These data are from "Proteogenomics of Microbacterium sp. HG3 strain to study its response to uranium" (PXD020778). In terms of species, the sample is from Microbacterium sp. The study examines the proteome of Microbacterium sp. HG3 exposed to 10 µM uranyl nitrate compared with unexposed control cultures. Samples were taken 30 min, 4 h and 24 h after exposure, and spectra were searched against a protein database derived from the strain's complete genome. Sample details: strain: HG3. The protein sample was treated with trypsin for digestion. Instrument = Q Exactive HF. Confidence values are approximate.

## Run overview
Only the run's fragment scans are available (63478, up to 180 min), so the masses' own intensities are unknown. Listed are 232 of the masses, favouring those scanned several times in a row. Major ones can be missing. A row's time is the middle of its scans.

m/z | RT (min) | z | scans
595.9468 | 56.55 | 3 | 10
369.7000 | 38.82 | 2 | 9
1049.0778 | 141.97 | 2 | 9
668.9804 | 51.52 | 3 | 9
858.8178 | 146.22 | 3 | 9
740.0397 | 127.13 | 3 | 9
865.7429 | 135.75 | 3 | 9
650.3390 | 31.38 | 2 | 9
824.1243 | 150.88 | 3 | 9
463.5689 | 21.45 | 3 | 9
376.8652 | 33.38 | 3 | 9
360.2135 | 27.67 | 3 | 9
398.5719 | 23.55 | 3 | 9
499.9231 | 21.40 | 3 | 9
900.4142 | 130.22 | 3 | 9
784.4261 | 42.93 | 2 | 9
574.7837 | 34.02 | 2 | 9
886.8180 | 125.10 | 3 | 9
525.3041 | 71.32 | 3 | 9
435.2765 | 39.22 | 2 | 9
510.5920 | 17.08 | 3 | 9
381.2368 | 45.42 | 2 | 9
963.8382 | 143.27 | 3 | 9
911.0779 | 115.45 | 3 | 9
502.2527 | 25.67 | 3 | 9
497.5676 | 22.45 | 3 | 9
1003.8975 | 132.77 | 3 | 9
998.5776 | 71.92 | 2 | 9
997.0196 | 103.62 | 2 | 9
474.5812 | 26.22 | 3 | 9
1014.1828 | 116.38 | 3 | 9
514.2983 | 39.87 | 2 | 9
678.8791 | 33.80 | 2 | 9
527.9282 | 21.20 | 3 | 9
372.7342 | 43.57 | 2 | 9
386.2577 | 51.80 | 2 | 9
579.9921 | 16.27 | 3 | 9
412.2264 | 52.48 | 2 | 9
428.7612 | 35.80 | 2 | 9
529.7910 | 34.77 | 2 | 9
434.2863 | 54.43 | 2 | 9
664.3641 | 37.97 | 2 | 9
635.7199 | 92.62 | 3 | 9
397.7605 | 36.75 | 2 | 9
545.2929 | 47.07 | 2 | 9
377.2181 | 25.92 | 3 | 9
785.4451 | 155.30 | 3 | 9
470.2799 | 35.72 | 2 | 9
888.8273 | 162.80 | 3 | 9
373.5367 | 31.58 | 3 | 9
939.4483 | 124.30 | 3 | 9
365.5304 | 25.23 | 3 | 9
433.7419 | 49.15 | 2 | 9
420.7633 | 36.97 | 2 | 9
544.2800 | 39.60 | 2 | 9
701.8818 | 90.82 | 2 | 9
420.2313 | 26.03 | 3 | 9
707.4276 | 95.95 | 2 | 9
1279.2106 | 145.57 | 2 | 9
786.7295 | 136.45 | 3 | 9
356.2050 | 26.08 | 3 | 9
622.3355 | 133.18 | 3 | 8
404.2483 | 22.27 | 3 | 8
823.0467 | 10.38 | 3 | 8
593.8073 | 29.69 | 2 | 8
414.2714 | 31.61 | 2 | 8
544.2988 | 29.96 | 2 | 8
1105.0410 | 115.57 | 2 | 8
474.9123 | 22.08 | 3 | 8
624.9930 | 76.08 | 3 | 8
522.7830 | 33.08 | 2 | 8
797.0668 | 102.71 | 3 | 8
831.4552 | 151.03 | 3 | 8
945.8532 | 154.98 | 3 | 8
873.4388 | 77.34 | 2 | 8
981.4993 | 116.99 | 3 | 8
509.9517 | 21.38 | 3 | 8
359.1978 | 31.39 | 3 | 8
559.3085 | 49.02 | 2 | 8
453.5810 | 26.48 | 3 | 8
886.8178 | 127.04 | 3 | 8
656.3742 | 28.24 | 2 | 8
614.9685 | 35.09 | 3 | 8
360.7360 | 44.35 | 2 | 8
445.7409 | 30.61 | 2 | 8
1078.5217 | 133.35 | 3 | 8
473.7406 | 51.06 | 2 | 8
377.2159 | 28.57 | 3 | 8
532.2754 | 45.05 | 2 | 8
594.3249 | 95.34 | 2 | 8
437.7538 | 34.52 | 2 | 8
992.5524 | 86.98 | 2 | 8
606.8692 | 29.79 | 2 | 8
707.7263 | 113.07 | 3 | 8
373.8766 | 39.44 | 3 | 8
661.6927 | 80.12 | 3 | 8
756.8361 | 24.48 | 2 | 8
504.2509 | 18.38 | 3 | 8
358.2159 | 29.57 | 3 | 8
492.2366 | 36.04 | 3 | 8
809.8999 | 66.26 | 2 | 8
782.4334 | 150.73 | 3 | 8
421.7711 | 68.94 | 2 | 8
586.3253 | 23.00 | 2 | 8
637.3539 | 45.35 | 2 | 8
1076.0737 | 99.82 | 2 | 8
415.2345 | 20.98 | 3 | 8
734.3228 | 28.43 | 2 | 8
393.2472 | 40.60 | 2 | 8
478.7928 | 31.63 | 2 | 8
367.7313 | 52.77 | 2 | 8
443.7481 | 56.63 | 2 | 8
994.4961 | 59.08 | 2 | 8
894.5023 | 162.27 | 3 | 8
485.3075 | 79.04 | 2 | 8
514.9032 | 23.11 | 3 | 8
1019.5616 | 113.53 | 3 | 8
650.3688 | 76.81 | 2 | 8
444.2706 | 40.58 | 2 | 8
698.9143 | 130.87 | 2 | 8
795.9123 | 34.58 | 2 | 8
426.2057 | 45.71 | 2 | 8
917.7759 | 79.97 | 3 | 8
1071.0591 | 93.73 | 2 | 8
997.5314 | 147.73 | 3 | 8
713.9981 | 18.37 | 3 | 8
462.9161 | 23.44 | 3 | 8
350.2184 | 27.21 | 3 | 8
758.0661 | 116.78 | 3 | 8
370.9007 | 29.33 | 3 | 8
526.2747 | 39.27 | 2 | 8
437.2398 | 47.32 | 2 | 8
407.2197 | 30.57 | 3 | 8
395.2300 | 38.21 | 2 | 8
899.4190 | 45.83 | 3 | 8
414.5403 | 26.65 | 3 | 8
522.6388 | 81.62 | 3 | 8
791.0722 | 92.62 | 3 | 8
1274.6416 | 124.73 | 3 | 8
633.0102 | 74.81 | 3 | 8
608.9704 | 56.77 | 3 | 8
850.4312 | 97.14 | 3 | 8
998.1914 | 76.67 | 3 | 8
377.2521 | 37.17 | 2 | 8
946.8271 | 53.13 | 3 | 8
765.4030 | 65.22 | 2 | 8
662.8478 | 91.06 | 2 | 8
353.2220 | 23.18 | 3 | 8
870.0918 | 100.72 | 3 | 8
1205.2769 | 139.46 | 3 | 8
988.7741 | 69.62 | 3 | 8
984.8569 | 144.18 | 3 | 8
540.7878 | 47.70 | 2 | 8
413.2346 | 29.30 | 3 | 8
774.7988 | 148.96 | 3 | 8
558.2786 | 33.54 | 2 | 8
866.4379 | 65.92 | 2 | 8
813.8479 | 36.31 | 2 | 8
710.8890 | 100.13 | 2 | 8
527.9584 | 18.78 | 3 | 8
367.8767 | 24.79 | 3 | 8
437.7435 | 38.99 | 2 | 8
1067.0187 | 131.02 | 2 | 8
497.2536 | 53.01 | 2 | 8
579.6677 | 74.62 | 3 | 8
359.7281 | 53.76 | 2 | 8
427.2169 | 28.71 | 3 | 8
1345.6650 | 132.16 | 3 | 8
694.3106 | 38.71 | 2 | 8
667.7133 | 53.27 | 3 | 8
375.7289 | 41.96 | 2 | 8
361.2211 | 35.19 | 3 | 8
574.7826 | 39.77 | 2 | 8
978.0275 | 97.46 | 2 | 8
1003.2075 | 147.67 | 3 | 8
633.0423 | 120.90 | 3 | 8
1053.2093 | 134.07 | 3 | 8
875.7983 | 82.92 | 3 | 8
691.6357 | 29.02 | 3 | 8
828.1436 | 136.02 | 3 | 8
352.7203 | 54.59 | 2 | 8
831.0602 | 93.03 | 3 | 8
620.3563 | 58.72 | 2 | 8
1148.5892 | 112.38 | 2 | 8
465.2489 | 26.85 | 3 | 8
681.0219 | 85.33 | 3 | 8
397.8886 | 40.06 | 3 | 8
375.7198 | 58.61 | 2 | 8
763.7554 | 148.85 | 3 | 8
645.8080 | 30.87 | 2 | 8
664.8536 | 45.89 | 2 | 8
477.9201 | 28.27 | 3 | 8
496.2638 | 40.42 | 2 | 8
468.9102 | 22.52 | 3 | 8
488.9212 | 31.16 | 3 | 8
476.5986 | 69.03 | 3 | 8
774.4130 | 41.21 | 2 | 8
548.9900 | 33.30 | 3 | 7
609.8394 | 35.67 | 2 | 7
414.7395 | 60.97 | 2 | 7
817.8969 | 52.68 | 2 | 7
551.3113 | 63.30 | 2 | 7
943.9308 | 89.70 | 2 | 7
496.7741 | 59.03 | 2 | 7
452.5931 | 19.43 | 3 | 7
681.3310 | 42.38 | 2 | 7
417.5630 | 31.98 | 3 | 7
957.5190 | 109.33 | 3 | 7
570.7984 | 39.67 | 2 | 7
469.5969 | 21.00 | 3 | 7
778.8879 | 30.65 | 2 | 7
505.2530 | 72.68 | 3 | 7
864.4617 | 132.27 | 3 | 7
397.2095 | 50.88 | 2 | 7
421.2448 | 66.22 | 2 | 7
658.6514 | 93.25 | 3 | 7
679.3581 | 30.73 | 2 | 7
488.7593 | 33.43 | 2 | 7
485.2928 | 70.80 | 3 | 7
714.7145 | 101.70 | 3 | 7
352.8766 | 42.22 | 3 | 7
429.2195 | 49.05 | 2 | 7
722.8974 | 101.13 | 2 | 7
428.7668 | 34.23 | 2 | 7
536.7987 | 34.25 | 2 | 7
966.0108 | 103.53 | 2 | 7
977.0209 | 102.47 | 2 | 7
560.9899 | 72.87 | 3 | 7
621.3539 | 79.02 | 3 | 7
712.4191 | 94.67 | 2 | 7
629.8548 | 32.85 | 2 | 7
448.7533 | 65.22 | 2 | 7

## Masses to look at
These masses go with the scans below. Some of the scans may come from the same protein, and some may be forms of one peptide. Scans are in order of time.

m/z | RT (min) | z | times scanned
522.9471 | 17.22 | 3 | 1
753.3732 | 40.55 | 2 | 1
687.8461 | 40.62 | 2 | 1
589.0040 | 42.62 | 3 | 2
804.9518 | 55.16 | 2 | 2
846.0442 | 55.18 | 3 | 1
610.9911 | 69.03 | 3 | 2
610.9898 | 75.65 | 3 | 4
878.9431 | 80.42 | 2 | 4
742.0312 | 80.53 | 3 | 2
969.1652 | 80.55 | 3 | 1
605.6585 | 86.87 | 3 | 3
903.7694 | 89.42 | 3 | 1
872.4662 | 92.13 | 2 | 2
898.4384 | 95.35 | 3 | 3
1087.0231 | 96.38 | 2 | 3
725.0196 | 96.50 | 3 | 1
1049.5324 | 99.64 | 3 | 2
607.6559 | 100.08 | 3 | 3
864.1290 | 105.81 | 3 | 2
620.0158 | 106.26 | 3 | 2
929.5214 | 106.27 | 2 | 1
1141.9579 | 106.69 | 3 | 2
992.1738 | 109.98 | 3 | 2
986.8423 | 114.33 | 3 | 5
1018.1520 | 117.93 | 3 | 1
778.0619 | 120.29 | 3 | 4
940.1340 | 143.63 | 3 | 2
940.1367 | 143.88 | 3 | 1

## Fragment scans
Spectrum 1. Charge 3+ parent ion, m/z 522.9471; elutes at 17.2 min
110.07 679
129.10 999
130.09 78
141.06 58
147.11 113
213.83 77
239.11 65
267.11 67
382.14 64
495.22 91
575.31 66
Sequence: HEDLKLANATGVGNK (fair, 65%); else HEDIKLANATGVGNK (speculative, 25%)
The I/L forms fit the peaks equally well.
From: Phosphoribosylformylglycinamidine synthase subunit PurL (purL, A0AAJ5VBL7, Microbacterium maritypicum)
Ion assignments (first sequence):
ion	m/z
imm(H)	110.07
y1-H2O	129.10
y1-NH3	130.09
y1	147.11
a2	239.11
b2	267.11
b3	382.14
b4	495.22
y6	575.31

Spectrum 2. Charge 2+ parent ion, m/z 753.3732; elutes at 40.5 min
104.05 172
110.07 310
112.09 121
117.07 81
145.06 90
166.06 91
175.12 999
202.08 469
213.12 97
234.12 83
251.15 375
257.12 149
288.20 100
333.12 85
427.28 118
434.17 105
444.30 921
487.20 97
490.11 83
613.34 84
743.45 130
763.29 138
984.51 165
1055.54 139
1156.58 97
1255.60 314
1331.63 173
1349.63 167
Sequence: SGGMTAEEIADLRR (firm, 99%)
Ion assignments:
ion	m/z
imm(M)	104.05
imm(R-NH3)	112.09
a2	117.07
b2	145.06
y1	175.12
b3	202.08
b4	333.12
y3-NH3	427.28
b5	434.17
y3	444.30
b6-H2O	487.20
y5-NH3	613.34
y6	743.45
y8-NH3	984.51
y9-NH3	1055.54
b13	1331.63

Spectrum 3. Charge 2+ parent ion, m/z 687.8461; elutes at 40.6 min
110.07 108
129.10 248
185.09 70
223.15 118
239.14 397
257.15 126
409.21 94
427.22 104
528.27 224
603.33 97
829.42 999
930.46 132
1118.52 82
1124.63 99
Sequence: [Acetyl]-TLSTTPEQASAAR (good, 90%)
Ion assignments:
ion	m/z
b2-H2O	239.14
b2	257.15
b4-H2O	427.22
b5-H2O	528.27
y6	603.33
y8	829.42
y9	930.46

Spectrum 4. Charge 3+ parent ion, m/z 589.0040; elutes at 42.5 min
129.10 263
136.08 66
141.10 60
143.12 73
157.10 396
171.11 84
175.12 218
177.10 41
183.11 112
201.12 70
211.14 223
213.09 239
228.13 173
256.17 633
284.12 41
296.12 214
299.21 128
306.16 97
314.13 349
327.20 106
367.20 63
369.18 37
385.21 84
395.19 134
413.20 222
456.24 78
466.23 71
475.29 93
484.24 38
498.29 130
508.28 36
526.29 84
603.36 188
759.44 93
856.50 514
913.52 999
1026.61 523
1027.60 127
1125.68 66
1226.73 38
Sequence: VGVAPDTVLGPGVQTAKR (firm, 99%)
From: Gfo/Idh/MocA family oxidoreductase (PWF71_12080, A0AAJ5V989, Microbacterium maritypicum)
Ion assignments:
ion	m/z
a2	129.10
int(VA-CO)	143.12
b2	157.10
int(VA)	171.11
y1	175.12
int(TV-H2O)	183.11
int(TV)	201.12
int(PD)	213.09
int(VQ)	228.13
b3	256.17
int(APD)	284.12
int(PDT-H2O)	296.12
a4	299.21
int(PDT)	314.13
b4	327.20
int(PDTV)	413.20
y4	475.29
int(PDTVL)	526.29
y5	603.36
y7	759.44
y8	856.50
y9	913.52
y10	1026.61
y11	1125.68
y12	1226.73

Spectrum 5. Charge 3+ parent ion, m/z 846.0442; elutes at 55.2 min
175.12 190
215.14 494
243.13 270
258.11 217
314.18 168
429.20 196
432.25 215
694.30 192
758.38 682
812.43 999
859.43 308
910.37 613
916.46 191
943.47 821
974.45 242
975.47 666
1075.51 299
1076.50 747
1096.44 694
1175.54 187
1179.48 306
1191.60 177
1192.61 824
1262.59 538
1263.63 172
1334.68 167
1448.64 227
Sequence: RPTSGELAMYSVM[Oxidation]WSEHC[Carbamidomethyl]SYK at M+1 (good, 85%)
From: Phosphoribosylformylglycinamidine synthase subunit PurL (purL, A0AAJ5VBL7, Microbacterium maritypicum)
Ion assignments:
ion	m/z
y5	694.30
b8	812.43
y7	910.37
b9	943.47
y8	1096.44
b11-H2O	1175.54
y9-CH4SO	1179.48

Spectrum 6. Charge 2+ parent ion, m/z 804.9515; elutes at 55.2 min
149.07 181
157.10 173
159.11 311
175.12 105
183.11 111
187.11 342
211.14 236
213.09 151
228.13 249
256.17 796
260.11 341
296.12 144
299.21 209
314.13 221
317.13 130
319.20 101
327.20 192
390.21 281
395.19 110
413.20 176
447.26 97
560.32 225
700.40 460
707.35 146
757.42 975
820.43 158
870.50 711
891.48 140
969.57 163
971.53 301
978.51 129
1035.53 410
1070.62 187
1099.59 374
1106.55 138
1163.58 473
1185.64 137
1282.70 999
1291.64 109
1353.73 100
Compared with scan 4, the neutral mass is about 156.10 Da lighter. Recurring here: scan 4's b2, b3 and b4. Shifted by that mass: scan 4's y4 to 319.20 (y3 here), y5 to 447.26 (y4 here), y8 to 700.40 (y7 here), y9 to 757.42 (y8 here), y10 to 870.50 (y9 here).
Sequence: VGVAPDTVLGPGVQTAK (firm, 99%)
From: Gfo/Idh/MocA family oxidoreductase (PWF71_12080, A0AAJ5V989, Microbacterium maritypicum)
Ion assignments:
ion	m/z
b2	157.10
int(PD)	213.09
int(VQ)	228.13
b3	256.17
int(PDT-H2O)	296.12
a4	299.21
int(PDT)	314.13
y3	319.20
b4	327.20
int(PDTV)	413.20
y4	447.26
y7	700.40
y8	757.42
y9	870.50
y10	969.57
y11	1070.62
y12	1185.64
y13	1282.70
y14	1353.73

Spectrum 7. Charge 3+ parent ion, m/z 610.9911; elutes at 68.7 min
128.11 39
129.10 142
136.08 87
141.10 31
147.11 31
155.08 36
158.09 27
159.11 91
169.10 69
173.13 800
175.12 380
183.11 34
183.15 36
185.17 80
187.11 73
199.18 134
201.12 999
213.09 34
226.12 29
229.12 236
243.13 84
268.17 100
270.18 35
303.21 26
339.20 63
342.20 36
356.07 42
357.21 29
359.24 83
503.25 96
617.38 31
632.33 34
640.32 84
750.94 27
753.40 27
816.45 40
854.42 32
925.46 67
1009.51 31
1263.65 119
Sequence: DIISM[Oxidation]GARPVAVMDALR (tentative, 55%); else DIISMGARPVAVM[Oxidation]DALR (speculative, 30%)
Positional isomers that this scan does not fully resolve.
From: Phosphoribosylformylglycinamidine synthase subunit PurL (purL, A0AAJ5VBL7, Microbacterium maritypicum)
Ion assignments (first sequence):
ion	m/z
y1-NH3	158.09
y1	175.12
a2	201.12
b2	229.12
int(PVA)	268.17
int(VAV)	270.18
b3	342.20
y3	359.24

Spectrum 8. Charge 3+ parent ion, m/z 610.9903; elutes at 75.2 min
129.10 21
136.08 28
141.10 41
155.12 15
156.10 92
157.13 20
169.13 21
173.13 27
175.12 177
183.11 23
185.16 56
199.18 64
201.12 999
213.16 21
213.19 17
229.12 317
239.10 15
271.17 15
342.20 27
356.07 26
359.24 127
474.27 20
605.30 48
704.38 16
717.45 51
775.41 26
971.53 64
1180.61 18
Sequence: DIISM[Oxidation]GARPVAVMDALR (firm, 99%)
From: Phosphoribosylformylglycinamidine synthase subunit PurL (purL, A0AAJ5VBL7, Microbacterium maritypicum)
Ion assignments:
ion	m/z
y1	175.12
a2	201.12
b2	229.12
y2-NH3	271.17
b3	342.20
y3	359.24
y4	474.27
y5	605.30
y6	704.38
y7	775.41
y9	971.53

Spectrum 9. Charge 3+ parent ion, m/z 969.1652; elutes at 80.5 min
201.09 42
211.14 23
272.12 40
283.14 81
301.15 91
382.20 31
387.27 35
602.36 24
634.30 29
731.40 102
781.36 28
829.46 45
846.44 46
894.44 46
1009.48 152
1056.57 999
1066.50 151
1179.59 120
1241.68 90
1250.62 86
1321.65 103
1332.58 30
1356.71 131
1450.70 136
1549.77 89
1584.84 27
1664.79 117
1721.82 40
Sequence: RYQGEFIDGIAAEVDGKPIDELNVTR (firm, 99%)
Ion assignments:
ion	m/z
int(AE)	201.09
int(PI)	211.14
int(AAE)	272.12
int(DGK)	301.15
y5	602.36
b5	634.30
y6	731.40
b6	781.36
y7	846.44
b7	894.44
b8	1009.48
y9	1056.57
b9	1066.50
b10	1179.59
y11	1241.68
b11	1250.62
b12	1321.65
y12	1356.71
b13	1450.70
b14	1549.77
y14	1584.84
b15	1664.79
b16	1721.82

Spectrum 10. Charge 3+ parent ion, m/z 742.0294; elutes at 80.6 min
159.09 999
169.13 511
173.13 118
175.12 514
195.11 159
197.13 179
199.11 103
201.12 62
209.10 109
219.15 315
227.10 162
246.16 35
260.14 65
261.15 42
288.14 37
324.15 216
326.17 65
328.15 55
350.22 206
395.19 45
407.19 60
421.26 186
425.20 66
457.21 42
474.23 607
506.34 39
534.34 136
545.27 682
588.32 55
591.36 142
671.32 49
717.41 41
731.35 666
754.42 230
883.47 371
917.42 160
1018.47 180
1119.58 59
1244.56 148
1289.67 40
Sequence: VLHALGYEPPETWWAPSDR (firm, 99%)
Ion assignments:
ion	m/z
imm(W)	159.09
y1	175.12
int(PP)	195.11
int(EP-CO)	199.11
int(HA)	209.10
int(EP)	227.10
int(TW-CO)	260.14
int(TW)	288.14
int(EPP)	324.15
int(PET)	328.15
b3	350.22
b4	421.26
int(PPET)	425.20
y4-NH3	457.21
y4	474.23
a5	506.34
b5	534.34
y5	545.27
b6	591.36
y11^2	671.32
y6	731.35
b7	754.42
b8	883.47
y7	917.42
y8	1018.47
y10	1244.56

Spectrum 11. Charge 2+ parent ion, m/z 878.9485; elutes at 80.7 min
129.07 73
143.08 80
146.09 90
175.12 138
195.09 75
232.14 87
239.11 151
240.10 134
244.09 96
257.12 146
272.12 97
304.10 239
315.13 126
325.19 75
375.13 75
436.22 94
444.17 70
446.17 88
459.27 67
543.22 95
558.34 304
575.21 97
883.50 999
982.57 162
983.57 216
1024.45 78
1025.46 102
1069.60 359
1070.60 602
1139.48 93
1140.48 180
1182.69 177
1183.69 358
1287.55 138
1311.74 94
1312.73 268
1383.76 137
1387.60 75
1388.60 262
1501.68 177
Sequence: MGDAAELSVPLDVQVGR (firm, 99%)
Ion assignments:
ion	m/z
int(AA)	143.08
y1	175.12
y2	232.14
int(GDA)	244.09
int(AAE)	272.12
b3	304.10
int(GDAA)	315.13
b4	375.13
b5	446.17
y4	459.27
y5	558.34
b6	575.21
y8	883.50
y9	982.57
y10	1069.60
y11	1182.69
y12	1311.74

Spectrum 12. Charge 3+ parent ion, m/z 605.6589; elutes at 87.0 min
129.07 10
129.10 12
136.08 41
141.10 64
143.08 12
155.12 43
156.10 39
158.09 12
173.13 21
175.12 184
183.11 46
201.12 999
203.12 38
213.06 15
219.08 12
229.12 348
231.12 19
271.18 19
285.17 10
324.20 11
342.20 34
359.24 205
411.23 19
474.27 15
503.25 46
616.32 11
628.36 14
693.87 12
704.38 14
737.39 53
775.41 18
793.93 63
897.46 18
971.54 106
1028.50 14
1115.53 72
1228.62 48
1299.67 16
Relative to scan 8, this peptide measures about 15.99 Da lighter. Shared peaks include that scan's b2, b3, y1, y3, y4, y6, y7 and y9.
Sequence: DIISMGARPVAVMDALR (firm, 99%)
From: Phosphoribosylformylglycinamidine synthase subunit PurL (purL, A0AAJ5VBL7, Microbacterium maritypicum)
Ion assignments:
ion	m/z
int(GA)	129.07
y1-NH3	158.09
y1	175.12
a2	201.12
int(VM-CO)	203.12
int(SM)	219.08
b2	229.12
int(VM)	231.12
y2-NH3	271.18
int(GAR)	285.17
b3-H2O	324.20
b3	342.20
y3	359.24
b4-H2O	411.23
y4	474.27
y12^2	628.36
y13^2	693.87
y6	704.38
y14^2	737.39
y7	775.41
y15^2	793.93
y9	971.54

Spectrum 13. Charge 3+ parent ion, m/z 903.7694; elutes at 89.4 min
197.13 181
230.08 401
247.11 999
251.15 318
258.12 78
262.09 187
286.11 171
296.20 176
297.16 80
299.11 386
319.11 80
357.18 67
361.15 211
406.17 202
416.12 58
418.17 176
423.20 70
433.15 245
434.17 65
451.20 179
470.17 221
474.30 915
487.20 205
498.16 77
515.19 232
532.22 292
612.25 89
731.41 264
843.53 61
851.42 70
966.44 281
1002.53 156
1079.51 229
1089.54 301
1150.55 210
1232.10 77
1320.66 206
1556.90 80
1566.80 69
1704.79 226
Sequence: VM[Oxidation]NGNPVVFFQDVEDRDAADSLVR (good, 90%)
Ion assignments:
ion	m/z
int(PV)	197.13
b2	247.11
int(M[Oxidation]N)	262.09
int(NGN)	286.11
int(PVV)	296.20
b3-CH4SO	297.16
int(M[Oxidation]NG)	319.11
b3	361.15
b4	418.17
int(M[Oxidation]NGN)	433.15
y4	474.30
b5-NH3	515.19
b5	532.22
b6-NH3	612.25
y7	731.41
y9	1002.53
y19^2	1089.54
y22^2	1232.10

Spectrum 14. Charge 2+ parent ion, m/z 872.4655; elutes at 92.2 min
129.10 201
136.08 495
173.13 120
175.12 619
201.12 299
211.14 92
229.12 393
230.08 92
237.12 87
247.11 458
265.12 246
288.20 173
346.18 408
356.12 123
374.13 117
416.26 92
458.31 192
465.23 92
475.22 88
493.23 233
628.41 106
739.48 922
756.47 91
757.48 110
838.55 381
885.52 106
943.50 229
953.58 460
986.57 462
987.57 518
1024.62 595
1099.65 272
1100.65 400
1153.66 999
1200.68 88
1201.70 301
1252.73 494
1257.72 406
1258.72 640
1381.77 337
Sequence: GSGGDLGTLTEQGLAVLR (firm, 99%)
Ion assignments:
ion	m/z
y1	175.12
y2	288.20
b5-H2O	356.12
b5	374.13
y4	458.31
y6	628.41
y7	756.47
y8	885.52
y9	986.57
y9 M+1	987.57
y10	1099.65
y11	1200.68
y12	1257.72

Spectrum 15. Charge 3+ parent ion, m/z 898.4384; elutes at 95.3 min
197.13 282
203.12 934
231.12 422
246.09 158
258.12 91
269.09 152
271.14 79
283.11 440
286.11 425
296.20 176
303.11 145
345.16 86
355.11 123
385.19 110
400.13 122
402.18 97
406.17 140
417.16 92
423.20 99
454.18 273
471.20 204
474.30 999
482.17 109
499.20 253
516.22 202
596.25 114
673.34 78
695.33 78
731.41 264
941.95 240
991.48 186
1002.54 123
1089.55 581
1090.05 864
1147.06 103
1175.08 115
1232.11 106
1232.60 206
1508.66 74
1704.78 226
Compared with scan 13, this peptide measures about 15.99 Da lighter. The peaks in common include that scan's y4, y7, y9, y19^2 and y22^2. Moved by the same mass: scan 13's b2 to 231.12, b3 to 345.16, b4 to 402.18, b5 to 516.22.
Sequence: VMNGNPVVFFQDVEDRDAADSLVR (good, 90%)
Ion assignments:
ion	m/z
int(PV)	197.13
a2	203.12
b2	231.12
int(MN)	246.09
int(NGN)	286.11
int(PVV)	296.20
int(MNG)	303.11
b3	345.16
b4	402.18
int(MNGN)	417.16
y4	474.30
b5-NH3	499.20
b5	516.22
b6-NH3	596.25
y12^2	673.34
b7-NH3	695.33
y7	731.41
y16^2	941.95
y17^2	991.48
y9	1002.54
y19^2	1089.55
y19^2 M+1	1090.05
y21^2	1175.08
y22^2	1232.11
y22^2 M+1	1232.60

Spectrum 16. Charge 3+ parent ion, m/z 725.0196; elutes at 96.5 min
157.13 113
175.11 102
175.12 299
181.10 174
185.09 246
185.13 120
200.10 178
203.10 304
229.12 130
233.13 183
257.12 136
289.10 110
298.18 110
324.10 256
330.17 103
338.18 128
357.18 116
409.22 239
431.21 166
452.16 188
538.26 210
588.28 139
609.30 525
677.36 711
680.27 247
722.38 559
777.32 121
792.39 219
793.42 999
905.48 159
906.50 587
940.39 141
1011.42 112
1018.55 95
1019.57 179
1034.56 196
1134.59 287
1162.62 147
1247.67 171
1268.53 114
Sequence: YC[Carbamidomethyl]QLDPYAGAQLALAEAYR (firm, 99%)
From: Phosphoribosylformylglycinamidine synthase subunit PurL (purL, A0AAJ5VBL7, Microbacterium maritypicum)
Ion assignments:
ion	m/z
int(LA-CO)	157.13
y1	175.12
int(LA)	185.13
int(AQ)	200.10
int(LD)	229.12
int(GAQ)	257.12
int(C[Carbamidomethyl]Q)	289.10
b2	324.10
y2	338.18
int(QLD)	357.18
y3	409.22
b3	452.16
y4	538.26
int(PYAGAQ)	588.28
y5	609.30
b5	680.27
y6	722.38
b6	777.32
y7	793.42
y8	906.50
b7	940.39
b8	1011.42
y9	1034.56
y11	1162.62
Apparently also in the isolation window: TTLDLLDPELYR [z=2] - b2 203.10, b4 431.21, y5 677.36, y6 792.39, y7 905.48, y8 1018.55

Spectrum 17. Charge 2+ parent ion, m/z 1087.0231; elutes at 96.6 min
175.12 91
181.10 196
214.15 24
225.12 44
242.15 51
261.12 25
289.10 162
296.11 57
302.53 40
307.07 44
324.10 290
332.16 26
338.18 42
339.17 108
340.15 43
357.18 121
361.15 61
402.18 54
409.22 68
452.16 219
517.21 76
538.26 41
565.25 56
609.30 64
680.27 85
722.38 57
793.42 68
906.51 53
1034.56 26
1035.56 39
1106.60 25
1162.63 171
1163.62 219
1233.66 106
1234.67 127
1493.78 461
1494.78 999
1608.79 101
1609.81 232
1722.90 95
The same neutral mass as scan 16, in a different charge state and at about the same time. The peaks in common include that scan's y3, y4, y5, y6, y7, y8, y9 and y11.
Sequence: YC[Carbamidomethyl]QLDPYAGAQLALAEAYR (firm, 99%)
From: Phosphoribosylformylglycinamidine synthase subunit PurL (purL, A0AAJ5VBL7, Microbacterium maritypicum)
Ion assignments:
ion	m/z
y1	175.12
int(QL-CO)	214.15
int(QL)	242.15
int(PY)	261.12
int(C[Carbamidomethyl]Q)	289.10
a2	296.11
b2	324.10
int(PYA)	332.16
y2	338.18
int(QLD)	357.18
int(C[Carbamidomethyl]QL)	402.18
y3	409.22
b3	452.16
int(C[Carbamidomethyl]QLD)	517.21
y4	538.26
b4	565.25
y5	609.30
b5	680.27
y6	722.38
y7	793.42
y8	906.51
y9	1034.56
y11	1162.63
y11 M+1	1163.62
y12	1233.66
y12 M+1	1234.67
y14	1493.78
y15	1608.79

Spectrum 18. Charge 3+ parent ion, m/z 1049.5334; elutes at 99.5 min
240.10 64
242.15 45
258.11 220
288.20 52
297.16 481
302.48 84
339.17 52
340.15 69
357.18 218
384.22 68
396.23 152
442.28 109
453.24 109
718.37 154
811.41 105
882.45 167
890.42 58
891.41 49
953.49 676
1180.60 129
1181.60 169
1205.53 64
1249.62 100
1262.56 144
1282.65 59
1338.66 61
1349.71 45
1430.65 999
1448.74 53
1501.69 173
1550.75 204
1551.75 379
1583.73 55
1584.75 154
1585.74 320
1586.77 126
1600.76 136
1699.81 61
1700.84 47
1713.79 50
Sequence: HALDGVFAAAPAQVVVVAPAGWEGDAETELR (good, 90%)
Ion assignments:
ion	m/z
y2	288.20
b6^2	297.16
int(ALDG)	357.18
int(PAQV)	396.23
y6	718.37
b8	811.41
b9	882.45
y8	890.42
b10	953.49
y10	1205.53
b13	1249.62
y11	1262.56
y13	1430.65
y14	1501.69
y15-NH3	1583.73
y15	1600.76
y16	1699.81

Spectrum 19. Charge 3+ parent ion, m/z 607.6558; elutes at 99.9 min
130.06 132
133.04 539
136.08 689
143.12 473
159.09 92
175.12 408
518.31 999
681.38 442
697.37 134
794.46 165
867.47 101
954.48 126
Sequence: GIGPKDWLC[Carbamidomethyl]LYPFVR (good, 90%)
Ion assignments:
ion	m/z
imm(C(cam))	133.04
imm(Y)	136.08
a2	143.12
imm(W)	159.09
y1	175.12
y4	518.31
y5	681.38
y6	794.46
b8	867.47
y7	954.48

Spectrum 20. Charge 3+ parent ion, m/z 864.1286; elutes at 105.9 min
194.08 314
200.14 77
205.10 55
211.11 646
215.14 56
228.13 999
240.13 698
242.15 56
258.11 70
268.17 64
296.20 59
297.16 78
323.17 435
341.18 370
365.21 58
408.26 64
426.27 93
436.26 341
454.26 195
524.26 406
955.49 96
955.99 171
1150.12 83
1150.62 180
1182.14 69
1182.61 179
Sequence: VQPAATLPTTLLM[Oxidation]LETVRDWYR (tentative, 60%)
Ion assignments:
ion	m/z
a2	200.14
b2-NH3	211.11
b2	228.13
int(PAA)	240.13
int(QPA)	297.16
int(PAAT)	341.18
int(PAATL)	454.26
y3	524.26
y15^2	955.49
y15^2 M+1	955.99
y20-CH4SO^2	1150.12
y20-CH4SO^2 M+1	1150.62
y20^2	1182.14

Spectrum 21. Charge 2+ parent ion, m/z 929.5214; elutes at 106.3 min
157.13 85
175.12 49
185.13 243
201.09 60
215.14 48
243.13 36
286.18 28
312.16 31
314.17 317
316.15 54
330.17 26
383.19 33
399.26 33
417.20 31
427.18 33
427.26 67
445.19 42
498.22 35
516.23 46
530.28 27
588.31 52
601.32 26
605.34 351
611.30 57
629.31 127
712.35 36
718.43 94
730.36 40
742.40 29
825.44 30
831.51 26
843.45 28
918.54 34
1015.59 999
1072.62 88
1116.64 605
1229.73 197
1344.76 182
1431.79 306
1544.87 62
Sequence: LAELSDITPSLLPGYLR (firm, 99%)
Ion assignments:
ion	m/z
a2	157.13
y1	175.12
b2	185.13
int(AE)	201.09
int(IT)	215.14
int(EL)	243.13
a3	286.18
int(ELS-H2O)	312.16
b3	314.17
int(LSD)	316.15
int(ELS)	330.17
a4	399.26
int(SDIT)	417.20
b4	427.26
int(ELSD)	445.19
y5-NH3	588.31
a6	601.32
y5	605.34
b6-H2O	611.30
b6	629.31
y6	718.43
b7	742.40
b8-H2O	825.44
y7	831.51
b8	843.45
y8	918.54
y9	1015.59
y10	1116.64
y11	1229.73
y12	1344.76
y13	1431.79
y14	1544.87

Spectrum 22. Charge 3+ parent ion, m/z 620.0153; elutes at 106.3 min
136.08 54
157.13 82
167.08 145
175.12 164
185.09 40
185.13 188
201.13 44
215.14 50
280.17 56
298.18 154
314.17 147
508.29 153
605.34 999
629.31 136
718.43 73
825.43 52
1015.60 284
Same neutral mass as scan 21, at another charge and at about the same time. Shared peaks include that scan's b2, b3, b6, y1, y5, y6 and y9.
Sequence: LAELSDITPSLLPGYLR (firm, 99%)
Ion assignments:
ion	m/z
imm(Y)	136.08
a2	157.13
int(PS-H2O)	167.08
y1	175.12
int(PS)	185.09
b2	185.13
int(LS)	201.13
int(IT)	215.14
int(PSL-H2O)	280.17
int(PSL)	298.18
b3	314.17
y4	508.29
y5	605.34
b6	629.31
y6	718.43
b8-H2O	825.43
y9	1015.60

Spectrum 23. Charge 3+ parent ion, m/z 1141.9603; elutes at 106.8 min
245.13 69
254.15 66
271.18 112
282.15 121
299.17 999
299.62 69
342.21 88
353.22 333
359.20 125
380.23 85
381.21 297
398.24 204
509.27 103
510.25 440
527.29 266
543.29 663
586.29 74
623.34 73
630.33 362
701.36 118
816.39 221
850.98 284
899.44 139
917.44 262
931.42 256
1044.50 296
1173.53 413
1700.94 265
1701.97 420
Sequence: QGIVEITGTEGTIVIPDPNTFGGAISITRPLTR (tentative, 60%)
From: Gfo/Idh/MocA family oxidoreductase (PWF71_12080, A0AAJ5V989, Microbacterium maritypicum), if the peptide is right
Ion assignments:
ion	m/z
a3	271.18
b3-NH3	282.15
b3	299.17
int(IVE)	342.21
b4-H2O	380.23
b4-NH3	381.21
b4	398.24
b5-H2O	509.27
b5-NH3	510.25
b5	527.29
b6-NH3	623.34
y16^2	850.98
y16	1700.94

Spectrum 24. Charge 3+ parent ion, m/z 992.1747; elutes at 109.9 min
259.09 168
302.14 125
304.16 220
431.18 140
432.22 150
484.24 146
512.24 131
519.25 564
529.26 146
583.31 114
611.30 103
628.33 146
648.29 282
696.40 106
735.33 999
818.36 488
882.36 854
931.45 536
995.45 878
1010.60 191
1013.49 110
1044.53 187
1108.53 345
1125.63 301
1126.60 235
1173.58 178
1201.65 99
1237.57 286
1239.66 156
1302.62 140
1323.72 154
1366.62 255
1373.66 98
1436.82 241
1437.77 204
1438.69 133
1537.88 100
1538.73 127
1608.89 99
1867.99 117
Sequence: VSLDNVLLRDPTLTAEEILM[Oxidation]SESQER (firm, 99%)
From: Phosphoribosylformylglycinamidine synthase subunit PurL (purL, A0AAJ5VBL7, Microbacterium maritypicum)
Ion assignments:
ion	m/z
int(EE)	259.09
int(TAE)	302.14
y2	304.16
int(TAEE)	431.18
y3	432.22
b5-NH3	512.24
y4	519.25
b5	529.26
b6-NH3	611.30
b6	628.33
y5	648.29
y6	735.33
y7-CH4SO	818.36
y7	882.36
y8-CH4SO	931.45
y8	995.45
b9	1010.60
y9-CH4SO	1044.53
y9	1108.53
b10	1125.63
y10-CH4SO	1173.58
y10	1237.57
y11-CH4SO	1302.62
b12	1323.72
y11	1366.62
y12-CH4SO	1373.66
b13	1436.82
b14	1537.88
b15	1608.89

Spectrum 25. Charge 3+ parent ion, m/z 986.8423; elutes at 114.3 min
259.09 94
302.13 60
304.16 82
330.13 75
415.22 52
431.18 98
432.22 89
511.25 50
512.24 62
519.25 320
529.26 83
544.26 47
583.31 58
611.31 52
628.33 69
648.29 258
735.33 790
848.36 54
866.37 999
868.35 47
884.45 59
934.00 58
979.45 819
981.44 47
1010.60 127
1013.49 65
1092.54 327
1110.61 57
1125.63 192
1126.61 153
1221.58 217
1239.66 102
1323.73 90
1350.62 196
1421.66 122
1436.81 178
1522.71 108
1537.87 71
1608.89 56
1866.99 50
Compared with scan 24, the neutral mass is about 16.00 Da lighter. The peaks in common include that scan's b13, b14, b15, y2, y3, y4, y5 and y6. Moved by the same mass: that scan's y7 to 866.37, y8 to 979.45, y9 to 1092.54, y10 to 1221.58, y11 to 1350.62.
Sequence: VSLDNVLLRDPTLTAEEILMSESQER (firm, 99%)
From: Phosphoribosylformylglycinamidine synthase subunit PurL (purL, A0AAJ5VBL7, Microbacterium maritypicum)
Ion assignments:
ion	m/z
int(EE)	259.09
int(TAE)	302.13
y2	304.16
int(AEE)	330.13
b4	415.22
int(TAEE)	431.18
y3	432.22
b5-H2O	511.25
b5-NH3	512.24
y4	519.25
b5	529.26
b6-NH3	611.31
b6	628.33
y5	648.29
y6	735.33
y7-H2O	848.36
y7	866.37
b17^2	934.00
y8	979.45
b9	1010.60
y9	1092.54
b10	1125.63
y10	1221.58
b12	1323.73
y11	1350.62
y12	1421.66
b13	1436.81
y13	1522.71
b14	1537.87
b15	1608.89
b17	1866.99

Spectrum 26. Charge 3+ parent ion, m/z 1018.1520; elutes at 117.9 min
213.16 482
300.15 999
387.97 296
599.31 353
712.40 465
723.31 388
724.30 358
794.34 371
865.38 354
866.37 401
Sequence: GELVEAIQDLGAAGISC[Carbamidomethyl]ATSELAANGNSGM[Oxidation]K at M+2 (tentative, 55%); else GELVEAIQ[Deamidated]DLGAAGISC[Carbamidomethyl]ATSELAANGNSGM[Oxidation]K at M+1 (speculative, 5%)
Either deamidation, or the instrument picked a heavier isotope.
From: Phosphoribosylformylglycinamidine synthase subunit PurL (purL, A0AAJ5VBL7, Microbacterium maritypicum), if the peptide is right
Ion assignments (first sequence):
ion	m/z
int(LV)	213.16
b3	300.15
b6	599.31
b7	712.40
y7	723.31
y8	794.34
y9	865.38

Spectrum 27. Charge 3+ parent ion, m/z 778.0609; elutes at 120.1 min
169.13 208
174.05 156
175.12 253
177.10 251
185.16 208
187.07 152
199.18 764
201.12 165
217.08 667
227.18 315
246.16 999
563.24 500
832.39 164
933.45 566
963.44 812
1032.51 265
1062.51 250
Sequence: no peptide assigned

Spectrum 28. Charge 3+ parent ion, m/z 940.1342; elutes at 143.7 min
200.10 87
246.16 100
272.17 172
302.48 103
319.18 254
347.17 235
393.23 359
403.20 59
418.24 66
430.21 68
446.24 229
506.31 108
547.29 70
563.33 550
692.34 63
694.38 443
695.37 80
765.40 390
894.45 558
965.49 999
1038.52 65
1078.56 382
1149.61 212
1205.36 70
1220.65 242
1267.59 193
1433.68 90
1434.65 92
Sequence: AAGFVTYGTGLDNPSFAAIAEAMGIFAR (firm, 99%)
Ion assignments:
ion	m/z
b3	200.10
y2	246.16
a4	319.18
b4	347.17
y3	393.23
int(PSFA)	403.20
a5	418.24
b5	446.24
y4	506.31
b6	547.29
y5	563.33
b7-H2O	692.34
y6	694.38
y7	765.40
y8	894.45
y9	965.49
b11	1038.52
y10	1078.56
y11	1149.61
y12	1220.65
b13	1267.59
b15-H2O	1433.68
b15-NH3	1434.65

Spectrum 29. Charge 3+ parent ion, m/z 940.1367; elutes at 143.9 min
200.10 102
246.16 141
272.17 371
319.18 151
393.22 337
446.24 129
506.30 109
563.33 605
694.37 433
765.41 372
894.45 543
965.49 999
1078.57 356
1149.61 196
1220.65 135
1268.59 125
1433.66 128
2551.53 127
The same precursor as scan 28 and at about the same time. Shared peaks include scan 28's y5, y6, y7, y8, y9, y10, y11 and y12.
Sequence: AAGFVTYGTGLDNPSFAAIAEAMGIFAR (good, 90%)
Ion assignments:
ion	m/z
b3	200.10
y2	246.16
y3	393.22
b5	446.24
y4	506.30
y5	563.33
y6	694.37
y7	765.41
y8	894.45
y9	965.49
y10	1078.57
y11	1149.61
y12	1220.65
b15-H2O	1433.66

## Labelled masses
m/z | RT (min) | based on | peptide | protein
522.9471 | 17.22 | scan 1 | HEDLKLANATGVGNK (I or L uncertain) | purL
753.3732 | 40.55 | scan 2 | SGGMTAEEIADLRR | -
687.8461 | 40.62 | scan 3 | [Acetyl]-TLSTTPEQASAAR | -
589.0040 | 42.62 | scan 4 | VGVAPDTVLGPGVQTAKR | Gfo/Idh/MocA family oxidoreductase (A0AAJ5V989)
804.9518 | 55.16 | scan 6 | VGVAPDTVLGPGVQTAK | Gfo/Idh/MocA family oxidoreductase (A0AAJ5V989)
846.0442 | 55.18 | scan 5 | RPTSGELAMYSVM[Oxidation]WSEHC[Carbamidomethyl]SYK at M+1 | purL
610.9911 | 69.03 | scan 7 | DIISM[Oxidation]GARPVAVMDALR (site uncertain) | purL
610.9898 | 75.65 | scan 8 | DIISM[Oxidation]GARPVAVMDALR | purL
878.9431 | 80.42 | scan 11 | MGDAAELSVPLDVQVGR | -
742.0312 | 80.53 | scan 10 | VLHALGYEPPETWWAPSDR | -
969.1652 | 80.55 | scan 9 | RYQGEFIDGIAAEVDGKPIDELNVTR | -
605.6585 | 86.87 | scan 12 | DIISMGARPVAVMDALR | purL
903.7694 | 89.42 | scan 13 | VM[Oxidation]NGNPVVFFQDVEDRDAADSLVR | -
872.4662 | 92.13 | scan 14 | GSGGDLGTLTEQGLAVLR | -
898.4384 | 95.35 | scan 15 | VMNGNPVVFFQDVEDRDAADSLVR | -
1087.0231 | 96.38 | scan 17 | YC[Carbamidomethyl]QLDPYAGAQLALAEAYR | purL
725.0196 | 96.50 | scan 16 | YC[Carbamidomethyl]QLDPYAGAQLALAEAYR | purL
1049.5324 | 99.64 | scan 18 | HALDGVFAAAPAQVVVVAPAGWEGDAETELR | -
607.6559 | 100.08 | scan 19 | GIGPKDWLC[Carbamidomethyl]LYPFVR | -
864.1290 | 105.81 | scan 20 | VQPAATLPTTLLM[Oxidation]LETVRDWYR (uncertain) | -
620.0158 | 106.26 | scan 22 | LAELSDITPSLLPGYLR | -
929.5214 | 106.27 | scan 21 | LAELSDITPSLLPGYLR | -
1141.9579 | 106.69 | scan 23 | QGIVEITGTEGTIVIPDPNTFGGAISITRPLTR (uncertain) | Gfo/Idh/MocA family oxidoreductase (A0AAJ5V989), if the peptide is right
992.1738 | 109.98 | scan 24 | VSLDNVLLRDPTLTAEEILM[Oxidation]SESQER | purL
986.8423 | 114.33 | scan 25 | VSLDNVLLRDPTLTAEEILMSESQER | purL
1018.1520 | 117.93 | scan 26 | GELVEAIQDLGAAGISC[Carbamidomethyl]ATSELAANGNSGM[Oxidation]K at M+2 (uncertain) | purL, if the peptide is right
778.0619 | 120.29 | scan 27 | unlabelled | -
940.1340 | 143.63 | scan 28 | AAGFVTYGTGLDNPSFAAIAEAMGIFAR | -
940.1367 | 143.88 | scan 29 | AAGFVTYGTGLDNPSFAAIAEAMGIFAR | -

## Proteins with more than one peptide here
- Scans 1, 5, 7, 8, 12, 16, 17, 24 and 25: 5 peptides of Phosphoribosylformylglycinamidine synthase subunit PurL (purL, A0AAJ5VBL7, Microbacterium maritypicum). These scans cover residues 49-69, 138-154, 212-226, 313-338 and 490-508 of its 776 residues. Scan 26 may belong here too.
- Scans 4 and 6: 2 peptides of Gfo/Idh/MocA family oxidoreductase (PWF71_12080, A0AAJ5V989, Microbacterium maritypicum). These scans cover residues 122-139 of its 379 residues. Scan 23 may belong here too.